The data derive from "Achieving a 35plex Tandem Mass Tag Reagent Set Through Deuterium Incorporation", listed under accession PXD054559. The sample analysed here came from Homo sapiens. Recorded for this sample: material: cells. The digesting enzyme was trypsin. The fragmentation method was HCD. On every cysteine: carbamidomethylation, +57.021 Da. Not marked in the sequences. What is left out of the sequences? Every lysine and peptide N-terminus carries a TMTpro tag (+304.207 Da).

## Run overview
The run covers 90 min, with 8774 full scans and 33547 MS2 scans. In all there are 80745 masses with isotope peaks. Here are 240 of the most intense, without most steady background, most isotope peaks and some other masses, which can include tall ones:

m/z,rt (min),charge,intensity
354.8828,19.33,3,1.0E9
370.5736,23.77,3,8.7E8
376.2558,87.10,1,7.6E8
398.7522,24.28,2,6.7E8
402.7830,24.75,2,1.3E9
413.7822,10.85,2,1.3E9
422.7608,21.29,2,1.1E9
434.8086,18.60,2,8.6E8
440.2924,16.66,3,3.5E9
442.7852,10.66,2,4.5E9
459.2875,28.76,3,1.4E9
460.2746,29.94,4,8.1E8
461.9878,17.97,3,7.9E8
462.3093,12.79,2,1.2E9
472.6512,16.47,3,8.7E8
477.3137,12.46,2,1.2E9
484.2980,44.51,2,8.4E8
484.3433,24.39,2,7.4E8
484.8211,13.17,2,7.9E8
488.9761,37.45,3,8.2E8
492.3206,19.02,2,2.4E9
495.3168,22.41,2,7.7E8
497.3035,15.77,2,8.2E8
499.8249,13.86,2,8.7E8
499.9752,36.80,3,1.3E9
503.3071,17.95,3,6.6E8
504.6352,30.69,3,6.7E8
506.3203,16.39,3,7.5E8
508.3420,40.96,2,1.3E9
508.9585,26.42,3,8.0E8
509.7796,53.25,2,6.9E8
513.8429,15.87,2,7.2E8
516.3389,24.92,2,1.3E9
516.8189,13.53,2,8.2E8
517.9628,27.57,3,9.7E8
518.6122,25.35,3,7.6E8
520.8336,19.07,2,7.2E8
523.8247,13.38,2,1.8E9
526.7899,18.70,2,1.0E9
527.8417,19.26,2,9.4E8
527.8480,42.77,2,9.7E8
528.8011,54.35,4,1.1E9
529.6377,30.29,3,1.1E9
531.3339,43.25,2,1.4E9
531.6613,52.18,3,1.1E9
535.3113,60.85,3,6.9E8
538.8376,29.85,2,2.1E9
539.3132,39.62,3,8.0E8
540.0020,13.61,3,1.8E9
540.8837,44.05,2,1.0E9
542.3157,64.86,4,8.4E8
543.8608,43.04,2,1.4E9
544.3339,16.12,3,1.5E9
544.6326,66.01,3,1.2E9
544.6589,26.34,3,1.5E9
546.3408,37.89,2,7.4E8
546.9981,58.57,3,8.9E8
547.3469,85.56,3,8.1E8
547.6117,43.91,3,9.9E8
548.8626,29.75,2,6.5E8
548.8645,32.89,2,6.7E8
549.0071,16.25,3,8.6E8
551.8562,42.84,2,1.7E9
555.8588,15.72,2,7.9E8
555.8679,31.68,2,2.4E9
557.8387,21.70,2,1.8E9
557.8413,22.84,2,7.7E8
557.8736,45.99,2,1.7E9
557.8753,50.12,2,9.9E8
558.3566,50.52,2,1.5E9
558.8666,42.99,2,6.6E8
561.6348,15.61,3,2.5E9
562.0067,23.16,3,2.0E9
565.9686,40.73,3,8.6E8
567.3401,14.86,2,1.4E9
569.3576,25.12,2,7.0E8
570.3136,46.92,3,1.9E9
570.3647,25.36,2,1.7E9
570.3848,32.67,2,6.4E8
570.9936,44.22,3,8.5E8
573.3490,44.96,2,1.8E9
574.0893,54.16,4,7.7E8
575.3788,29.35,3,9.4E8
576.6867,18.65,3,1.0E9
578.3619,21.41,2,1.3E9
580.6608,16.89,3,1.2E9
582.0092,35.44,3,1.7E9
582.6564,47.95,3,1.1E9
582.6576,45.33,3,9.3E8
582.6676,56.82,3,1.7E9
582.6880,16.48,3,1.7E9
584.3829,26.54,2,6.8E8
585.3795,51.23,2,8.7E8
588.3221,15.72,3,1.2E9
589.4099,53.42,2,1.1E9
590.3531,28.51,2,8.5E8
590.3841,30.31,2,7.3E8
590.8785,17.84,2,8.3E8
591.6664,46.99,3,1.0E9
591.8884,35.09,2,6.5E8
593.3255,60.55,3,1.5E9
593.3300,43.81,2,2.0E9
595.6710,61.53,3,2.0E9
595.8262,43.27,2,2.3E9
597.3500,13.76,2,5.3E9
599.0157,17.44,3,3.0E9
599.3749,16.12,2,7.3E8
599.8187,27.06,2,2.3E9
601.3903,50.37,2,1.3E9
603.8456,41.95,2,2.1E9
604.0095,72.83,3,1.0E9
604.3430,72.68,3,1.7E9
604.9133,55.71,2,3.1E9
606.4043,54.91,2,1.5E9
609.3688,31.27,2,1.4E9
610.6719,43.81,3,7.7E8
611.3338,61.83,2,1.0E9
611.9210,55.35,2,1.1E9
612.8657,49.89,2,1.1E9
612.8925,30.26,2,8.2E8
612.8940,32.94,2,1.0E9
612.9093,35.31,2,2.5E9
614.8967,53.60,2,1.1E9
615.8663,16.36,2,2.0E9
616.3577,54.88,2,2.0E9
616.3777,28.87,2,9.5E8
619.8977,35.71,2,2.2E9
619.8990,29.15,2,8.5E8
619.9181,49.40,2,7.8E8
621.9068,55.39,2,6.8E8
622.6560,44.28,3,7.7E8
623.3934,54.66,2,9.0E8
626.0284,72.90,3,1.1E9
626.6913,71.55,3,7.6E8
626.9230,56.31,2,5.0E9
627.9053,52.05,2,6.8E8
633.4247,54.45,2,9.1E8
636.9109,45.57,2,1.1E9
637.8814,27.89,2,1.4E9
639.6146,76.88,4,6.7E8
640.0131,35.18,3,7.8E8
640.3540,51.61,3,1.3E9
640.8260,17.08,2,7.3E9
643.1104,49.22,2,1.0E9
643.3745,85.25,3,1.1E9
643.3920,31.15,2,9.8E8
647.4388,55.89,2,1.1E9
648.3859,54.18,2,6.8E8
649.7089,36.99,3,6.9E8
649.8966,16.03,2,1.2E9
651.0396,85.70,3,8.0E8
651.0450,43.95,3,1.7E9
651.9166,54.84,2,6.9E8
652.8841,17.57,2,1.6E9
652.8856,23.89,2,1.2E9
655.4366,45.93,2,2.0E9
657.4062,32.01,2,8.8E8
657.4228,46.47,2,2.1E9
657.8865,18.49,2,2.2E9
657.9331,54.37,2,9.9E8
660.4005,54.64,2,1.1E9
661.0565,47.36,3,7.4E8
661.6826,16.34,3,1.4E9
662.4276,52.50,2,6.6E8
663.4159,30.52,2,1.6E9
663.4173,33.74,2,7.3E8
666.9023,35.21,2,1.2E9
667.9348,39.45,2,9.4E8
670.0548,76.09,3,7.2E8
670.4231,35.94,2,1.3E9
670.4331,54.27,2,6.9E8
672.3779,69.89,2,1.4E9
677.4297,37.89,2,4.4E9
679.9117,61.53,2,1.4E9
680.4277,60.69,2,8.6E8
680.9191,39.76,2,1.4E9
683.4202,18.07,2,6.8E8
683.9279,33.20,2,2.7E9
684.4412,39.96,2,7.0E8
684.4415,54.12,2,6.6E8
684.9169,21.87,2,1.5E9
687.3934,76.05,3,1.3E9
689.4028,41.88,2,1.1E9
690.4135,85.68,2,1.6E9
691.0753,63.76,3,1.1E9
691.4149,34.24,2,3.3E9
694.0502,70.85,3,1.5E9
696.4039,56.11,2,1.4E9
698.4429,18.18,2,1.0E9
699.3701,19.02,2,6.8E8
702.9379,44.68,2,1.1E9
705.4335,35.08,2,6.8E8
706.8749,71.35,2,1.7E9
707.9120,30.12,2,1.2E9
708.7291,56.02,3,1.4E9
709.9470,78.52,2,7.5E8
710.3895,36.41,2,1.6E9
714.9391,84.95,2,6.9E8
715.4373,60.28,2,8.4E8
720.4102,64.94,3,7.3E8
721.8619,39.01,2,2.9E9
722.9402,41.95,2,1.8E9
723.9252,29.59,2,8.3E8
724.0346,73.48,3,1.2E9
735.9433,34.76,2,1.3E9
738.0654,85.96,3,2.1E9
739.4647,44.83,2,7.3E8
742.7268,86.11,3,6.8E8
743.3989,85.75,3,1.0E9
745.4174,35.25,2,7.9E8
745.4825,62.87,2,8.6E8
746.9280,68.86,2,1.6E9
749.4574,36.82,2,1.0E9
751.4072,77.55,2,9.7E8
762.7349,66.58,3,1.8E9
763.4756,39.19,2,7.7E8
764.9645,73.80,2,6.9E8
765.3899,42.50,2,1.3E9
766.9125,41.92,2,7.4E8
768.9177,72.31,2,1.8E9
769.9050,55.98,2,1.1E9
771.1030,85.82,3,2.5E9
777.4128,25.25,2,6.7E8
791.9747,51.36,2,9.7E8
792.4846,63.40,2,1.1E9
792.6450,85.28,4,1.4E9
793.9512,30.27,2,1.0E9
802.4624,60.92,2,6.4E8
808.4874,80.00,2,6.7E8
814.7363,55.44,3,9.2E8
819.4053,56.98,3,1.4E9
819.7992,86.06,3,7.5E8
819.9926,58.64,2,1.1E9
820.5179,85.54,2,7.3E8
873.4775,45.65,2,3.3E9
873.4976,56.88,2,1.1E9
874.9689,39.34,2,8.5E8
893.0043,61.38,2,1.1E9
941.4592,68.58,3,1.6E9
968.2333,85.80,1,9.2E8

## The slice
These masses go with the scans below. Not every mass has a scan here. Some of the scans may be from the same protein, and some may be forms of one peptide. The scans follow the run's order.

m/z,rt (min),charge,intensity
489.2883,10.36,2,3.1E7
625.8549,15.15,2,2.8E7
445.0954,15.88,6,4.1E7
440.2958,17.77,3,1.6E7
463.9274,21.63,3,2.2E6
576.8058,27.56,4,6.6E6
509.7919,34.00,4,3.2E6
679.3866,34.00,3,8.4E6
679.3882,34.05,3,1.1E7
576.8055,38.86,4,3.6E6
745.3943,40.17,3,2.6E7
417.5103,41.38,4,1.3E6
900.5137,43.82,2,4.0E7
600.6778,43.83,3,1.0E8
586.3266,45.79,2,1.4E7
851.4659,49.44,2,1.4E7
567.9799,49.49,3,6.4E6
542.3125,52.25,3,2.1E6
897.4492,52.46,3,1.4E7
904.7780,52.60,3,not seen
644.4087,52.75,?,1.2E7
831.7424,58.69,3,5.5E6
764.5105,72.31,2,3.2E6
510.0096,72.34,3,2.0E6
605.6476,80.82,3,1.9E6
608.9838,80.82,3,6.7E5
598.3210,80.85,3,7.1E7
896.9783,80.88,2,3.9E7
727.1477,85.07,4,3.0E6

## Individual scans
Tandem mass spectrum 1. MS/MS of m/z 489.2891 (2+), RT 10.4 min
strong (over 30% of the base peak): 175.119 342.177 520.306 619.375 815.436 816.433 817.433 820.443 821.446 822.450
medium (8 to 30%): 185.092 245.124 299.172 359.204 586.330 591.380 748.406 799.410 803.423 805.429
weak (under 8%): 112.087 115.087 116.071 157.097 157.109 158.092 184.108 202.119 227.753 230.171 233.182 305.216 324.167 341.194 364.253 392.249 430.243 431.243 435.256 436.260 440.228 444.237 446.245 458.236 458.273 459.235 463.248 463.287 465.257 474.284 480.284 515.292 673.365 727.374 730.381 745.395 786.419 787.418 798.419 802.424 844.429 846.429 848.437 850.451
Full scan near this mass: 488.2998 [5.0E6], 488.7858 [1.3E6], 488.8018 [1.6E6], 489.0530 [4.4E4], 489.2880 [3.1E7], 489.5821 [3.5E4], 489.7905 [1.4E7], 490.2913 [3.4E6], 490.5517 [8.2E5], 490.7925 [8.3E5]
Labelled peaks: 112.087 -> Imm-R-NH3, 157.109 -> y1-H2O+, 158.092 -> y1-NH3+, 175.119 -> y1+, 245.124 -> y2-NH3+, 305.216 -> tag ion, 341.194 -> y3-H2O+, 342.177 -> y3-NH3+, 359.204 -> y3+, 364.253 -> a1+, 392.249 -> b1+, 458.273 -> y4+, 463.287 -> b2+, 480.284 -> precursor-H2O++, 515.292 -> y5+, 520.306 -> b3+, 586.330 -> y6+, 591.380 -> a4+, 619.375 -> b4+
Match: SAGVPSR, 0.98

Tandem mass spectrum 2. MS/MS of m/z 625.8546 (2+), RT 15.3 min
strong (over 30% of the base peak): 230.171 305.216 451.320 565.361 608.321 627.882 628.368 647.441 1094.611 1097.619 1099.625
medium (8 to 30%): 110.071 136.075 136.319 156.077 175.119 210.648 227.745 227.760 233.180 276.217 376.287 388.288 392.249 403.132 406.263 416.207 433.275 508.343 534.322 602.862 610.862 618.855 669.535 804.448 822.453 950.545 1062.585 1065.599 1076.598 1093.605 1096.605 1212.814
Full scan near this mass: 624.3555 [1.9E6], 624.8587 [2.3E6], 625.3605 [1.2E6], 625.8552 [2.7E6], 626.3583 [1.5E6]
Labelled peaks: nothing assigned
Match: not identified

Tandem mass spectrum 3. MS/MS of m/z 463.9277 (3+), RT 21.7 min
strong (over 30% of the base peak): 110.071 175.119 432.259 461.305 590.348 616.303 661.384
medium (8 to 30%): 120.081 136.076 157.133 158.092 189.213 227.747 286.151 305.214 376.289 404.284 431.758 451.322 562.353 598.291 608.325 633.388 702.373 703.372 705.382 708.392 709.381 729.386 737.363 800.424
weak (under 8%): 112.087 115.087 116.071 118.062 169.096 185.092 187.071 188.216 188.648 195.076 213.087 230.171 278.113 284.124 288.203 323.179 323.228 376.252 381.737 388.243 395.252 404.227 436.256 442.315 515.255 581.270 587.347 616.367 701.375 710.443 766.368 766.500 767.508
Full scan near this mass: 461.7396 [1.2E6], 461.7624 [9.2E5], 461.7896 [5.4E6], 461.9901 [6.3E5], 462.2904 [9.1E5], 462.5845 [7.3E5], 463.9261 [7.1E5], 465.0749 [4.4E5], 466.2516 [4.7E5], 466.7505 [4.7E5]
Labelled peaks: 112.087 -> Imm-R-NH3, 158.092 -> y1-NH3+, 175.119 -> y1+, 185.092 -> internal-T(-h2o)T, 187.071 -> internal-GE, 195.076 -> internal-ET(-h2o)-H2O, 213.087 -> internal-ET(-h2o), 286.151 -> y2-NH3+, 305.214 -> tag ion, 376.289 -> a1+, 404.227 -> y3+, 404.284 -> b1+, 461.305 -> b2+, 562.353 -> a3+, 590.348 -> b3+, 598.291 -> y5-H2O+, 616.303 -> y5+, 633.388 -> a4+, 661.384 -> b4+, 729.386 -> y6+, 800.424 -> y7+
Match: VGEAIET(-h2o)TQR, 0.60 or VGEAIE(-h2o)TTQR, 0.25 or VGEAIETT(-h2o)QR, 0.05

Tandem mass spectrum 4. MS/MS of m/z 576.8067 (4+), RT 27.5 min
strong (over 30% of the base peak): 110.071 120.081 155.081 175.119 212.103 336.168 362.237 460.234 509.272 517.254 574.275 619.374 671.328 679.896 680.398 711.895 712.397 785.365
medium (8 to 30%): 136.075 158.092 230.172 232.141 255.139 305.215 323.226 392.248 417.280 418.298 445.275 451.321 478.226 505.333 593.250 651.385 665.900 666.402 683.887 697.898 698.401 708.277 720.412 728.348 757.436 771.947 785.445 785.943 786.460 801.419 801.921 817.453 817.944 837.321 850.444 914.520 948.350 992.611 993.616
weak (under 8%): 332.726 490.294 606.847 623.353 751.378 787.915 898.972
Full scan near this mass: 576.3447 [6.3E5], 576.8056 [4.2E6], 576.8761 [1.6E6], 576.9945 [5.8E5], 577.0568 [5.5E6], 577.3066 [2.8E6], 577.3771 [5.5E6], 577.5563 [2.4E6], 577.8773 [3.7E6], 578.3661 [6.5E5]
Labelled peaks: 158.092 -> y1-NH3+, 175.119 -> y1+, 212.103 -> internal-GGP, 232.141 -> y2+, 305.215 -> tag ion, 336.168 -> y7++, 362.237 -> b1+, 445.275 -> b2-CH4SO+, 460.234 -> y4+, 509.272 -> b2+, 517.254 -> y5+, 574.275 -> y6+, 671.328 -> y7+, 711.895 -> b12++, 712.397 -> b12++ isotope, 728.348 -> y8+, 785.365 -> y9+, 801.419 -> y18++, 801.921 -> y18++ isotope
Match: GM(ox)PPPLR(me2)GGPGGPGGPGGPMGR, 0.80 or anything else, 0.20

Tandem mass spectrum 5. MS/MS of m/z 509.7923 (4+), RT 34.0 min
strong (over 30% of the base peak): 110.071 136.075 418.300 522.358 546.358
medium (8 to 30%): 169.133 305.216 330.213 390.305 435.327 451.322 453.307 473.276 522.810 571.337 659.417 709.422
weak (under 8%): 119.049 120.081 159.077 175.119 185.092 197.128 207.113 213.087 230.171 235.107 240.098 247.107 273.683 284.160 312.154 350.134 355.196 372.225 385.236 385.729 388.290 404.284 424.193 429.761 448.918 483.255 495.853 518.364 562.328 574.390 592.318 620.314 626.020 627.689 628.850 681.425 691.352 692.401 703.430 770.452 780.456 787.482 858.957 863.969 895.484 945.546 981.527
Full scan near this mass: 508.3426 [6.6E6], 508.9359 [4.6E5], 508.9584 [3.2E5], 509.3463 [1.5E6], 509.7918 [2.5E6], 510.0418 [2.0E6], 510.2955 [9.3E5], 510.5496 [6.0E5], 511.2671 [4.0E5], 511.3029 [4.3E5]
Labelled peaks: 110.071 -> Imm-H, 136.075 -> Imm-Y, 159.077 -> internal-SA, 169.133 -> internal-PV-CO, 185.092 -> internal-DP-CO, 197.128 -> internal-PV, 207.113 -> internal-YA-CO, 213.087 -> internal-DP, 235.107 -> internal-YA, 284.160 -> internal-PVS, 305.216 -> tag ion, 312.154 -> internal-DPV, 330.213 -> y3++, 350.134 -> internal-YAD, 355.196 -> internal-PVSA, 385.729 -> y4-NH3++, 390.305 -> a1+, 418.300 -> b1+, 424.193 -> internal-SAQH, 429.761 -> y5++, 451.322 -> y1+, 473.276 -> y6++, 483.255 -> internal-PVSAQ, 518.364 -> a2+, 522.358 -> y2+, 522.810 -> y7++, 546.358 -> b2+, 562.328 -> y8-H2O++, 571.337 -> y8++, 620.314 -> internal-PVSAQH, 628.850 -> y9++, 659.417 -> y3+, 681.425 -> a3+, 692.401 -> b3-NH3+, 709.422 -> b3+, 770.452 -> y4-NH3+, 780.456 -> b4+, 787.482 -> y4+, 895.484 -> b5+, 945.546 -> y6+
Match: LQYADPVSAQHAK, 0.99

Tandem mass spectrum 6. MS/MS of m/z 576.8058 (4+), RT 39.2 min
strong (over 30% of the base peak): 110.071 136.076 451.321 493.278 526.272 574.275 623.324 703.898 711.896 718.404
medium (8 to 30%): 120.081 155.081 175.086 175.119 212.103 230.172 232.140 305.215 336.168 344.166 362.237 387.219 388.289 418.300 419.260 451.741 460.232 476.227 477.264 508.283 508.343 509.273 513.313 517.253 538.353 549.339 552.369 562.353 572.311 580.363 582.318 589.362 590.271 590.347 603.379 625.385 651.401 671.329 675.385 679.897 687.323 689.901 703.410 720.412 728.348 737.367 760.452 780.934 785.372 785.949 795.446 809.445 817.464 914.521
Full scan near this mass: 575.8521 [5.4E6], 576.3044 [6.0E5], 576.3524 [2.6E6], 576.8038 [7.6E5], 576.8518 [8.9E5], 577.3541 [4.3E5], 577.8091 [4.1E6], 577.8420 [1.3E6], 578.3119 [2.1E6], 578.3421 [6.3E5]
Labelled peaks: 175.119 -> y1+, 212.103 -> internal-GGP, 232.140 -> y2+, 305.215 -> tag ion, 336.168 -> y7++, 362.237 -> b1+, 460.232 -> y4+, 493.278 -> b2+, 517.253 -> y5+, 574.275 -> y6+, 671.329 -> y7+, 675.385 -> b11++, 703.898 -> b12++, 728.348 -> y8+, 785.372 -> y9+
Match: GMPPPLR(me2)GGPGGP(ox)GGPGGPMGR, 0.15 or GMPPPLR(me2)GGPGGPGGPGGPM(ox)GR, 0.10 or GM(ox)PPPLR(me2)GGPGGPGGPGGPMGR, 0.10 or anything else, 0.65

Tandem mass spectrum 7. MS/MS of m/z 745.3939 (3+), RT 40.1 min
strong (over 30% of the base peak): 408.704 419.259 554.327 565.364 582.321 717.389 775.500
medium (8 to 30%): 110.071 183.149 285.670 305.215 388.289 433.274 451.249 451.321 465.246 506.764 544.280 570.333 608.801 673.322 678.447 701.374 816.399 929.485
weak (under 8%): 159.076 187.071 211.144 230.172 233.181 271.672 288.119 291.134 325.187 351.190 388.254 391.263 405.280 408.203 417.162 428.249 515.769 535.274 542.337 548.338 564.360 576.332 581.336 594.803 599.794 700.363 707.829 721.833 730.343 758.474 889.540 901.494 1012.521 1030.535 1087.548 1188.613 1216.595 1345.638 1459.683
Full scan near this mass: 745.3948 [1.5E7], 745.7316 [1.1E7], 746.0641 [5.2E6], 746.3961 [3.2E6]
Labelled peaks: 110.071 -> Imm-H, 159.076 -> internal-TG, 183.149 -> internal-PL-CO, 187.071 -> internal-GE, 211.144 -> internal-PL, 285.670 -> b2++, 288.119 -> internal-TGE, 305.215 -> tag ion, 325.187 -> internal-NPL, 351.190 -> b3++, 388.254 -> y4++, 405.280 -> a1+, 408.704 -> b4++, 417.162 -> internal-TGEE, 433.274 -> b1+, 451.321 -> y1+, 465.246 -> b5++, 506.764 -> b6-H2O++, 515.769 -> b6++, 535.274 -> b7-H2O++, 542.337 -> a2+, 544.280 -> b7++, 548.338 -> y2-NH3+, 565.364 -> y2+, 570.333 -> b2+, 599.794 -> b8-H2O++, 608.801 -> b8++, 673.322 -> b9++, 678.447 -> y3+, 701.374 -> b3+, 721.833 -> b10-NH3++, 730.343 -> b10++, 758.474 -> y4-NH3+, 775.500 -> y4+, 816.399 -> b4+, 889.540 -> y5+, 901.494 -> a5+, 929.485 -> b5+, 1012.521 -> b6-H2O+, 1030.535 -> b6+, 1087.548 -> b7+, 1216.595 -> b8+, 1345.638 -> b9+, 1459.683 -> b10+
Match: QHMDITGEENPLNK, 0.99

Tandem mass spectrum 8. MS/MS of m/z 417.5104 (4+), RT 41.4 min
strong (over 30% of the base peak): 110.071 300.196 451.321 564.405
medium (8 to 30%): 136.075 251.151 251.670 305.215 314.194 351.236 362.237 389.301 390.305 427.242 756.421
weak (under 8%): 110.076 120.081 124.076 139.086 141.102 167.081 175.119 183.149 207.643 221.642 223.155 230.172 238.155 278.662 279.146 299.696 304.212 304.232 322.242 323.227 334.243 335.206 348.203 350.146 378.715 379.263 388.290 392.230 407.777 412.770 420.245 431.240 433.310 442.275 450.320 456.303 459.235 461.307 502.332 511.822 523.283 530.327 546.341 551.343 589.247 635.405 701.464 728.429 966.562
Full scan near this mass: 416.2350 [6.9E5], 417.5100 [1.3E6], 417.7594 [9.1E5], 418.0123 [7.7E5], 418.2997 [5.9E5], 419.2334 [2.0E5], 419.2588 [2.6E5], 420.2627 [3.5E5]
Labelled peaks: 110.071 -> Imm-H, 139.086 -> internal-S(-h2o)P-CO, 167.081 -> internal-S(-h2o)P, 223.155 -> internal-IH-CO, 251.151 -> internal-IH, 305.215 -> tag ion, 334.243 -> a1+, 348.203 -> internal-PIH, 351.236 -> y3++, 362.237 -> b1+, 407.777 -> y4++, 433.310 -> a2+, 451.321 -> y1+, 456.303 -> y5++, 461.307 -> b2+, 502.332 -> a3+, 511.822 -> y6-H2O++, 530.327 -> b3+, 564.405 -> y2+, 701.464 -> y3+, 728.429 -> a5+, 756.421 -> b5+, 966.562 -> b7+
Match: GVS(-h2o)PEPIHLK, 0.65 or GVSPE(-h2o)PIHLK, 0.25

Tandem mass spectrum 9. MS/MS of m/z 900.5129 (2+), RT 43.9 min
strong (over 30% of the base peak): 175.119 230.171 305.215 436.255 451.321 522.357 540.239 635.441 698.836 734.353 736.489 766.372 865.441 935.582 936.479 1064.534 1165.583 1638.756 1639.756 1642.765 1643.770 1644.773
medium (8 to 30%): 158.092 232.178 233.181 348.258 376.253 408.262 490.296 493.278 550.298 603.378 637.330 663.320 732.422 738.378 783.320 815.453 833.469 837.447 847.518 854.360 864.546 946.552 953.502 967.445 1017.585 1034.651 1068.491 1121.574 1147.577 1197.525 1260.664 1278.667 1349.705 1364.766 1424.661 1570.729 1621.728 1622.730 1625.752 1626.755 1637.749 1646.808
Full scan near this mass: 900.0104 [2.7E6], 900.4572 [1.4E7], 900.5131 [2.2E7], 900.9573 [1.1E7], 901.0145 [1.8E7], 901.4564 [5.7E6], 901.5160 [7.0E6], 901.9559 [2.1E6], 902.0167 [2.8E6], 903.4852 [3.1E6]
Labelled peaks: 305.215 -> tag ion, 408.262 -> a1+, 436.255 -> b1+, 451.321 -> y1+, 493.278 -> b2+, 522.357 -> y2+, 550.298 -> b3+, 635.441 -> y3+, 637.330 -> b4+, 736.489 -> y4+, 738.378 -> a5+, 766.372 -> b5+, 837.447 -> a6+, 847.518 -> y5-NH3+, 864.546 -> y5+, 865.441 -> b6+, 935.582 -> y6+, 936.479 -> b7+, 1034.651 -> y7+, 1064.534 -> b8+, 1147.577 -> b9-H2O+, 1165.583 -> b9+, 1260.664 -> b10-H2O+, 1278.667 -> b10+, 1349.705 -> b11+, 1364.766 -> y11+
Match: MGGSEVAQTLAK, 0.99

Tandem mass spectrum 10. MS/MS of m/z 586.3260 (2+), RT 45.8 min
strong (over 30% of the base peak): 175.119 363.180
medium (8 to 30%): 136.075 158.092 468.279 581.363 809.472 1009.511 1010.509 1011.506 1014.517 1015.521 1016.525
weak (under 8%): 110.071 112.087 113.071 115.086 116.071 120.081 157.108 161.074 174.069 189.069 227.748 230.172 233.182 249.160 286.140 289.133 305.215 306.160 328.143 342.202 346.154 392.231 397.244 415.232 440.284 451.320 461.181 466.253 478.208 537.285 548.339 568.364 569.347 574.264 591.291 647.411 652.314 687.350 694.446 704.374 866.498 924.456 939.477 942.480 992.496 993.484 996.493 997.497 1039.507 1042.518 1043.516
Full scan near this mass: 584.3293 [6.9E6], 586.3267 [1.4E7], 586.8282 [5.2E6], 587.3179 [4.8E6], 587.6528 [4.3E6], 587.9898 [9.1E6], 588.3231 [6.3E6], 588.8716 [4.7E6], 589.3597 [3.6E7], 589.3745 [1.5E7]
Labelled peaks: 112.087 -> Imm-R-NH3, 136.075 -> Imm-Y, 157.108 -> y1-H2O+, 158.092 -> y1-NH3+, 161.074 -> internal-GM-CO, 175.119 -> y1+, 189.069 -> internal-GM, 286.140 -> internal-LDG, 289.133 -> y2-NH3+, 305.215 -> tag ion, 306.160 -> y2+, 342.202 -> internal-LLD, 346.154 -> y3-NH3+, 363.180 -> y3+, 440.284 -> a1+, 461.181 -> y4-NH3+, 468.279 -> b1+, 478.208 -> y4+, 574.264 -> y5-NH3+, 581.363 -> b2+, 591.291 -> y5+, 687.350 -> y6-NH3+, 694.446 -> b3+, 704.374 -> y6+, 809.472 -> b4+, 866.498 -> b5+
Match: YLLDGMR, 0.99

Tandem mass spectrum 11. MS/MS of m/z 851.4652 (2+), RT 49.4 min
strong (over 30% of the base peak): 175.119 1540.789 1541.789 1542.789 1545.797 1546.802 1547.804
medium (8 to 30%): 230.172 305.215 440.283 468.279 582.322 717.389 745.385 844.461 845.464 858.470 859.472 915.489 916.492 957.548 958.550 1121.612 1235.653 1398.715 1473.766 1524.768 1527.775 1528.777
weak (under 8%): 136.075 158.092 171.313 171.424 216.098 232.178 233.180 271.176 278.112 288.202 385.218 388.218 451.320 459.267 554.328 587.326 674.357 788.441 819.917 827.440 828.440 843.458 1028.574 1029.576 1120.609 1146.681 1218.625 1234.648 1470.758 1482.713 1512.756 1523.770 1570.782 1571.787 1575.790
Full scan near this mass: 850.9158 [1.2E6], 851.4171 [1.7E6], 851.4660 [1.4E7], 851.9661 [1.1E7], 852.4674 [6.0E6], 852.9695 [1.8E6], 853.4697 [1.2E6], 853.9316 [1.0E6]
Labelled peaks: 136.075 -> Imm-Y, 158.092 -> y1-NH3+, 175.119 -> y1+, 271.176 -> y2-NH3+, 288.202 -> y2+, 305.215 -> tag ion, 385.218 -> y3-NH3+, 440.283 -> a1+, 459.267 -> y4+, 468.279 -> b1+, 554.328 -> a2+, 582.322 -> b2+, 587.326 -> y5+, 674.357 -> y6+, 717.389 -> a3+, 745.385 -> b3+, 827.440 -> y8-NH3+, 844.461 -> y8+, 858.470 -> b4+, 859.472 -> b4+ isotope, 915.489 -> b5+, 957.548 -> y9+, 1028.574 -> b6+, 1120.609 -> y10+, 1234.648 -> y11+
Match: YNYIGLSQGNLR, 0.99

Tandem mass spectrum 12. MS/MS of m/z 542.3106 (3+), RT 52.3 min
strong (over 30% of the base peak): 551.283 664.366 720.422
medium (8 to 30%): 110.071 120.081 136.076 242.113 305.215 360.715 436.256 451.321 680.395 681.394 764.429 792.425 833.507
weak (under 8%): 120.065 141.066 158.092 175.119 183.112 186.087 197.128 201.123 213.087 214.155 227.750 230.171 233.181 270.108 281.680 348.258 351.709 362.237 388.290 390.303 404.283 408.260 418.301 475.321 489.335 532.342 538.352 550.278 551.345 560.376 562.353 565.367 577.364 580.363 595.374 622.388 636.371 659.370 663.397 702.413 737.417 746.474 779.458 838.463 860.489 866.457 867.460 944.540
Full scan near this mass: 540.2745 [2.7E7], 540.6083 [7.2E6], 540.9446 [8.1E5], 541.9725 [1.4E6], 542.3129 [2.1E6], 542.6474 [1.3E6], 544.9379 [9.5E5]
Labelled peaks: 141.066 -> internal-GT(-h2o), 213.087 -> internal-T(-h2o)E, 270.108 -> internal-GT(-h2o)E, 281.680 -> y2-H2O++, 305.215 -> tag ion, 351.709 -> y4-H2O++, 360.715 -> y4++, 408.260 -> a1+, 436.256 -> b1+, 451.321 -> y1+, 551.283 -> b2+, 562.353 -> y2-H2O+, 580.363 -> y2+, 636.371 -> a3+, 663.397 -> y3+, 664.366 -> b3+, 702.413 -> y4-H2O+, 720.422 -> y4+, 764.429 -> a4+, 792.425 -> b4+, 833.507 -> y5+, 944.540 -> y6-NH3+
Match: MDLQIGT(-h2o)EK, 0.85 or anything else, 0.15

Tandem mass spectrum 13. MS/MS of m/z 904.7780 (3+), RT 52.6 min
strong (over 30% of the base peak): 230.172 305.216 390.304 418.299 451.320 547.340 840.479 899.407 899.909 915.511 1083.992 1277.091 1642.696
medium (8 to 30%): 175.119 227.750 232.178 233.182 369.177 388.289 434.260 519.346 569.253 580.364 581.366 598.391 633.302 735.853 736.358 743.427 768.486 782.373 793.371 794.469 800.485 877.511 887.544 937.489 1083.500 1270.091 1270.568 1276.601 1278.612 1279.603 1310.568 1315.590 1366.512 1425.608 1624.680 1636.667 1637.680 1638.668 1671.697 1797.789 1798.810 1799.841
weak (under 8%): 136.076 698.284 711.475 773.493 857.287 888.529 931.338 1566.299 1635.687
Labelled peaks: 136.076 -> Imm-Y, 305.216 -> tag ion, 369.177 -> internal-PGVD, 390.304 -> a1+, 418.299 -> b1+, 451.320 -> y1+, 519.346 -> a2+, 547.340 -> b2+, 580.364 -> y2+, 735.853 -> y9++, 736.358 -> y9++ isotope, 743.427 -> y3+, 793.371 -> y10++, 800.485 -> b5+, 840.479 -> y4+, 899.407 -> y12++, 915.511 -> b6+, 1083.500 -> y16++
Match: IEPGVDPDDTYNETPYEK and a sodium ion in place of a proton (+21.982 Da), position not fixed by the fragments, 0.90

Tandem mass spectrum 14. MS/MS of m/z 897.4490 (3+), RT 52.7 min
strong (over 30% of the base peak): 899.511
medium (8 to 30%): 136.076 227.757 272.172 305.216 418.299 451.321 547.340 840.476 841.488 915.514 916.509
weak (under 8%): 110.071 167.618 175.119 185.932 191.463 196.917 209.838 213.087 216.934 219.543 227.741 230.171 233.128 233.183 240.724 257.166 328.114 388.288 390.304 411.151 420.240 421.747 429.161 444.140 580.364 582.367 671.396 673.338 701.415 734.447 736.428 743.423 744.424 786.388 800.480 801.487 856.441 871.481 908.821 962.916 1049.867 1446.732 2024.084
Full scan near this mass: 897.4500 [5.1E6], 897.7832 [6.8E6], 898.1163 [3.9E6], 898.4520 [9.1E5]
Against scan 13, this peptide measures about 21.99 Da lighter. Shared peaks include scan 13's b1+, b2+, b5+, b6+, y1+, y2+, y3+ and y4+.
Labelled peaks: 136.076 -> Imm-Y, 305.216 -> tag ion, 328.114 -> internal-DPD, 390.304 -> a1+, 418.299 -> b1+, 429.161 -> internal-PDDT, 451.321 -> y1+, 547.340 -> b2+, 580.364 -> y2+, 701.415 -> b4+, 743.423 -> y3+, 800.480 -> b5+, 840.476 -> y4+, 915.514 -> b6+
Match: IEPGVDPDDTYNETPYEK, 0.99

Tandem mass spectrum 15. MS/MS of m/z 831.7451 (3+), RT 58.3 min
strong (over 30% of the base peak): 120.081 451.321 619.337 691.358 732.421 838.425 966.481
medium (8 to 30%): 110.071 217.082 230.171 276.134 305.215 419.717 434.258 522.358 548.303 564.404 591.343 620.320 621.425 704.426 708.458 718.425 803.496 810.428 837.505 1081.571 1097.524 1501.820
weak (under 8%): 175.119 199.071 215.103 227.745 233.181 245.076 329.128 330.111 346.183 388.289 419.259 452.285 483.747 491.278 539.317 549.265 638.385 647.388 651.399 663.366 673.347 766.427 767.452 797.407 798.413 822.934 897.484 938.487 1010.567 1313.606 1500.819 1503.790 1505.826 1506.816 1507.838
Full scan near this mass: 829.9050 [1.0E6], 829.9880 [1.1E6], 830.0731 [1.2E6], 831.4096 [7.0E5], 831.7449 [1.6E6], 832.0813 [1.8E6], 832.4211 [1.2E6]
Labelled peaks: 120.081 -> Imm-F, 199.071 -> internal-SE-H2O, 215.103 -> internal-VD, 217.082 -> internal-SE, 245.076 -> internal-DE, 276.134 -> internal-FQ, 305.215 -> tag ion, 451.321 -> y1+, 491.278 -> b2+, 564.404 -> y2+, 620.320 -> b3+, 621.425 -> y3+, 663.366 -> a4+, 673.347 -> b4-H2O+, 691.358 -> b4+, 708.458 -> y4+, 810.428 -> a5+, 837.505 -> y5+, 838.425 -> b5+, 938.487 -> a6+, 966.481 -> b6+, 1081.571 -> y7+, 1097.524 -> b7+, 1313.606 -> b9+
Match: GEEAFQMSEVDEESGLK, 0.90

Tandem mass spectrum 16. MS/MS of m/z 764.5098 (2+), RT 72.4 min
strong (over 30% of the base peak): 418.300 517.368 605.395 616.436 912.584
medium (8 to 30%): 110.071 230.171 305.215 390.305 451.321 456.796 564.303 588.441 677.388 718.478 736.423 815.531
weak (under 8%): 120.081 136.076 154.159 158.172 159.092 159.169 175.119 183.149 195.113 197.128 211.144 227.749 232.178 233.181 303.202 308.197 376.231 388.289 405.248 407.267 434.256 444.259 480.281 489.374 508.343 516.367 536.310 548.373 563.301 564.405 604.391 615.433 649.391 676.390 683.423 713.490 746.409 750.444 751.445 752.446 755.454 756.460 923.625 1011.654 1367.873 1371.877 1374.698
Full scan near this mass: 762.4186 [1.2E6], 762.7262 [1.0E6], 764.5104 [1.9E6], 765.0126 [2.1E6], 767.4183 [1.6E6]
Labelled peaks: 183.149 -> internal-PL-CO, 195.113 -> internal-PP, 197.128 -> internal-VP, 211.144 -> internal-PL, 305.215 -> tag ion, 308.197 -> internal-PPL, 390.305 -> a1+, 405.248 -> internal-PPLP, 407.267 -> internal-VPPL, 418.300 -> b1+, 451.321 -> y1+, 456.796 -> y6++, 489.374 -> a2+, 508.343 -> y2+, 517.368 -> b2+, 588.441 -> a3+, 605.395 -> y3+, 616.436 -> b3+, 713.490 -> b4+, 718.478 -> y4+, 815.531 -> y5+, 912.584 -> y6+, 923.625 -> b6+, 1011.654 -> y7+
Match: IVVPPLPGK, 0.99

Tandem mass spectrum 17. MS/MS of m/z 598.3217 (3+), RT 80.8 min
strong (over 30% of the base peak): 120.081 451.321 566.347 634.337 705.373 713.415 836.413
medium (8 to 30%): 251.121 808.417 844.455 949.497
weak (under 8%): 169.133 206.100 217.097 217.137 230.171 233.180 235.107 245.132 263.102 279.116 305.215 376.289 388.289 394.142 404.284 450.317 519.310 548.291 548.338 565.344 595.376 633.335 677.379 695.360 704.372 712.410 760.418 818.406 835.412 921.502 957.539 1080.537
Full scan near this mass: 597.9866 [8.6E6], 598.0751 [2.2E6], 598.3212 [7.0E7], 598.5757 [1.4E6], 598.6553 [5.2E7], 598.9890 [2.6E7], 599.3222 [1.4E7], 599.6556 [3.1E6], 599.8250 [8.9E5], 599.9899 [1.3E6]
Labelled peaks: 120.081 -> Imm-F, 217.137 -> internal-ML-CO, 235.107 -> internal-FD-CO, 245.132 -> internal-ML, 251.121 -> internal-MF-CO, 263.102 -> internal-FD, 279.116 -> internal-MF, 305.215 -> tag ion, 376.289 -> a1+, 394.142 -> internal-MFD, 404.284 -> b1+, 451.321 -> y1+, 519.310 -> b2+, 548.338 -> y2-H2O+, 566.347 -> y2+, 634.337 -> b3+, 677.379 -> a4+, 705.373 -> b4+, 713.415 -> y3+, 808.417 -> a5+, 818.406 -> b5-H2O+, 836.413 -> b5+, 844.455 -> y4+, 921.502 -> a6+, 949.497 -> b6+, 957.539 -> y5+, 1080.537 -> b7+
Match: VDDAMLMFDK, 0.99

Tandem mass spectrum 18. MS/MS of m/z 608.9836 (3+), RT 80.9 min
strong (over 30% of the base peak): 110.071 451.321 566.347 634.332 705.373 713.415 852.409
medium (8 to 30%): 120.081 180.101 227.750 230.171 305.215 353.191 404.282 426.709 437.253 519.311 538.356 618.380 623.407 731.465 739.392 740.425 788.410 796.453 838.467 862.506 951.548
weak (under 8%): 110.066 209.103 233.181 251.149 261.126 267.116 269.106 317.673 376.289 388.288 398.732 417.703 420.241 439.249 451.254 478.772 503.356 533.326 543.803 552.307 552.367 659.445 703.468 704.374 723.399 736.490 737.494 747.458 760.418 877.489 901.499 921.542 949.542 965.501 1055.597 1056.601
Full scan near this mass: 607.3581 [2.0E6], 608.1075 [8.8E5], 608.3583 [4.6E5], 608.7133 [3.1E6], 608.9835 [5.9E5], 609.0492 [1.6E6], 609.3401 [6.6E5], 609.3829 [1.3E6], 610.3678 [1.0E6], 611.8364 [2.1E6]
Relative to scan 17, the neutral mass is about 31.99 Da heavier. Recurring here: scan 17's b1+, b2+, b3+, b4+, y1+, y2+ and y3+.
Labelled peaks: 120.081 -> Imm-F, 261.126 -> internal-M(ox)L, 305.215 -> tag ion, 376.289 -> a1+, 404.282 -> b1+, 451.321 -> y1+, 519.311 -> b2+, 566.347 -> y2+, 634.332 -> b3+, 705.373 -> b4+, 713.415 -> y3+, 788.410 -> b5-CH4SO+, 796.453 -> y4-CH4SO+, 852.409 -> b5+, 901.499 -> b6-CH4SO+, 965.501 -> b6+
Match: VDDAM(ox)LM(ox)FDK, 0.99

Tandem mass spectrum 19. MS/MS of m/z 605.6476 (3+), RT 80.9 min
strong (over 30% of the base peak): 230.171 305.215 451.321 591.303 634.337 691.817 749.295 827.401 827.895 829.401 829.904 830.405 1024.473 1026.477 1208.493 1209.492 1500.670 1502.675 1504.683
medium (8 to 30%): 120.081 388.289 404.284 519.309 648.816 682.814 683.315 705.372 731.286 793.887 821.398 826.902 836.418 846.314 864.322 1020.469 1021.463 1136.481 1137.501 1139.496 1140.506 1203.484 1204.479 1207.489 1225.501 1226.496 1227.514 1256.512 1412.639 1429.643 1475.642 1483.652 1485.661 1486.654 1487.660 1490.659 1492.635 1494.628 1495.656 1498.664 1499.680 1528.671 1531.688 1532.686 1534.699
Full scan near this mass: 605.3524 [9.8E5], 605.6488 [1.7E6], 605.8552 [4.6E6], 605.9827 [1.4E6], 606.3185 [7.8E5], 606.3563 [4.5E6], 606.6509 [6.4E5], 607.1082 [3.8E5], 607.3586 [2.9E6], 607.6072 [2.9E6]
Labelled peaks: 120.081 -> Imm-F, 305.215 -> tag ion, 404.284 -> b1+, 451.321 -> y1+, 519.309 -> b2+, 591.303 -> y7++, 634.337 -> b3+, 648.816 -> y8++, 705.372 -> b4+, 836.418 -> b5+
Match: VDDAMLMFDK and a sodium ion in place of a proton (+21.982 Da), position not fixed by the fragments, 0.40 or anything else, 0.60

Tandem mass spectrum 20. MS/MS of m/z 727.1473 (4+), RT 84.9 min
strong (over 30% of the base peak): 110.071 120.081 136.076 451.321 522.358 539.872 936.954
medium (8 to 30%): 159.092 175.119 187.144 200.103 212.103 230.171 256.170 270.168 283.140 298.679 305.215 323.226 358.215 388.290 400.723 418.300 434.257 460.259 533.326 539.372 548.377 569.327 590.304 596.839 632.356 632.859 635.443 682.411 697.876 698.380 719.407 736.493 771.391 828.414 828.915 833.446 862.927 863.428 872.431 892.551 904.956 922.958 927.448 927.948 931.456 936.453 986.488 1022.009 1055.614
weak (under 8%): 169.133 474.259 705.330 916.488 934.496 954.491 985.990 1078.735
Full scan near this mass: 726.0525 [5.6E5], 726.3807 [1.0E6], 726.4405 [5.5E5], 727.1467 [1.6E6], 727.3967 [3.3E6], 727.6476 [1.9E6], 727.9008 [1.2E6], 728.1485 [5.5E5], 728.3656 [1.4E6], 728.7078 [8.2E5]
Compared with scan 9, this peptide measures about 1105.55 Da heavier. The peaks in common include scan 9's y1+, y2+, y3+ and y4+.
Labelled peaks: 110.071 -> Imm-H, 136.076 -> Imm-Y, 200.103 -> internal-AQ, 305.215 -> tag ion, 451.321 -> y1+, 522.358 -> y2+, 569.327 -> b2+, 596.839 -> b7++, 632.356 -> b8++, 632.859 -> b8++ isotope, 635.443 -> y3+, 682.411 -> b3+, 697.876 -> b9++, 698.380 -> b9++ isotope, 736.493 -> y4+, 771.391 -> b10++, 828.414 -> b12++, 828.915 -> b12++ isotope, 862.927 -> b13-H2O++, 863.428 -> b13-H2O++ isotope, 892.551 -> b5+, 927.448 -> b14-H2O++, 936.453 -> b14++, 936.954 -> b14++ isotope, 985.990 -> b15++, 1055.614 -> b6+
Match: YTLPLYHAMM(ox)GGSEVAQTLAK, 0.80 or YTLPLYHAM(ox)MGGSEVAQTLAK, 0.10

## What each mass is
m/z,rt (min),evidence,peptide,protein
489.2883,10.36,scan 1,SAGVPSR,PTBP1
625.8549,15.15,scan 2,not assigned,-
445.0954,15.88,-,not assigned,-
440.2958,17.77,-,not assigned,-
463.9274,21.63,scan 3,VGEAIET(-h2o)TQR (site uncertain),RANBP10
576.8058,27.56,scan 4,GM(ox)PPPLR(me2)GGPGGPGGPGGPMGR (uncertain),"EWSR1, if the peptide is right"
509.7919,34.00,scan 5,LQYADPVSAQHAK,PTBP1
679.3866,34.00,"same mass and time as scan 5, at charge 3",LQYADPVSAQHAK,PTBP1
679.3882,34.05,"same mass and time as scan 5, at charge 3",LQYADPVSAQHAK,PTBP1
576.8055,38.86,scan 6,GMPPPLR(me2)GGPGGP(ox)GGPGGPMGR (only a guess),"EWSR1, if the peptide is right"
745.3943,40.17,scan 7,QHMDITGEENPLNK,RNPEP
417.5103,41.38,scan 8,GVS(-h2o)PEPIHLK (site uncertain),DNM1L
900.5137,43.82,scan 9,MGGSEVAQTLAK,RNPEP
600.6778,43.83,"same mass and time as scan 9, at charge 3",MGGSEVAQTLAK,RNPEP
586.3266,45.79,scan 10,YLLDGMR,USP16
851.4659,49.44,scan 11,YNYIGLSQGNLR,RANBP10
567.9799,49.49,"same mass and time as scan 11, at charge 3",YNYIGLSQGNLR,RANBP10
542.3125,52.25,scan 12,MDLQIGT(-h2o)EK,ZNF638
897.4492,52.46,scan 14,IEPGVDPDDTYNETPYEK,RNPEP
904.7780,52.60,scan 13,IEPGVDPDDTYNETPYEK with a sodium ion in place of a proton (+21.982 Da) (unlocalised),RNPEP
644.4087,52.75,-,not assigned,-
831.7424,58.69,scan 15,GEEAFQMSEVDEESGLK,ZNF638
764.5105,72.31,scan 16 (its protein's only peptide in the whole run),IVVPPLPGK,SNX12 (rests on one peptide)
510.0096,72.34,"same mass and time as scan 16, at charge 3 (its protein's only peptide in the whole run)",IVVPPLPGK,SNX12 (rests on one peptide)
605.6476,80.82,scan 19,VDDAMLMFDK with a sodium ion in place of a proton (+21.982 Da) (unlocalised) (only a guess),"MSI1, if the peptide is right"
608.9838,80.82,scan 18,VDDAM(ox)LM(ox)FDK,MSI1
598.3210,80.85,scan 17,VDDAMLMFDK,MSI1
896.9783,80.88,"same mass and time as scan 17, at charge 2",VDDAMLMFDK,MSI1
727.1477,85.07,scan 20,YTLPLYHAMM(ox)GGSEVAQTLAK (site uncertain),RNPEP

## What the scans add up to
- Scans 1 and 5: 2 peptides of Polypyrimidine tract-binding protein 1 (PTBP1, P26599). These scans cover residues 53-59 and 226-238 of its 557 residues.
- Scans 3 and 11: 2 peptides of Ran-binding protein 10 (RANBP10, Q6VN20). These scans cover residues 63-74 and 307-316 of its 620 residues.
- Scans 7, 9, 13, 14 and 20: 4 peptides of Aminopeptidase B (RNPEP, Q9H4A4). These scans cover residues 381-394, 399-416 and 603-623 of its 650 residues.
- Scans 12 and 15: 2 peptides of Zinc finger protein 638 (ZNF638, Q14966). These scans cover residues 1322-1330 and 1875-1891 of its 1978 residues.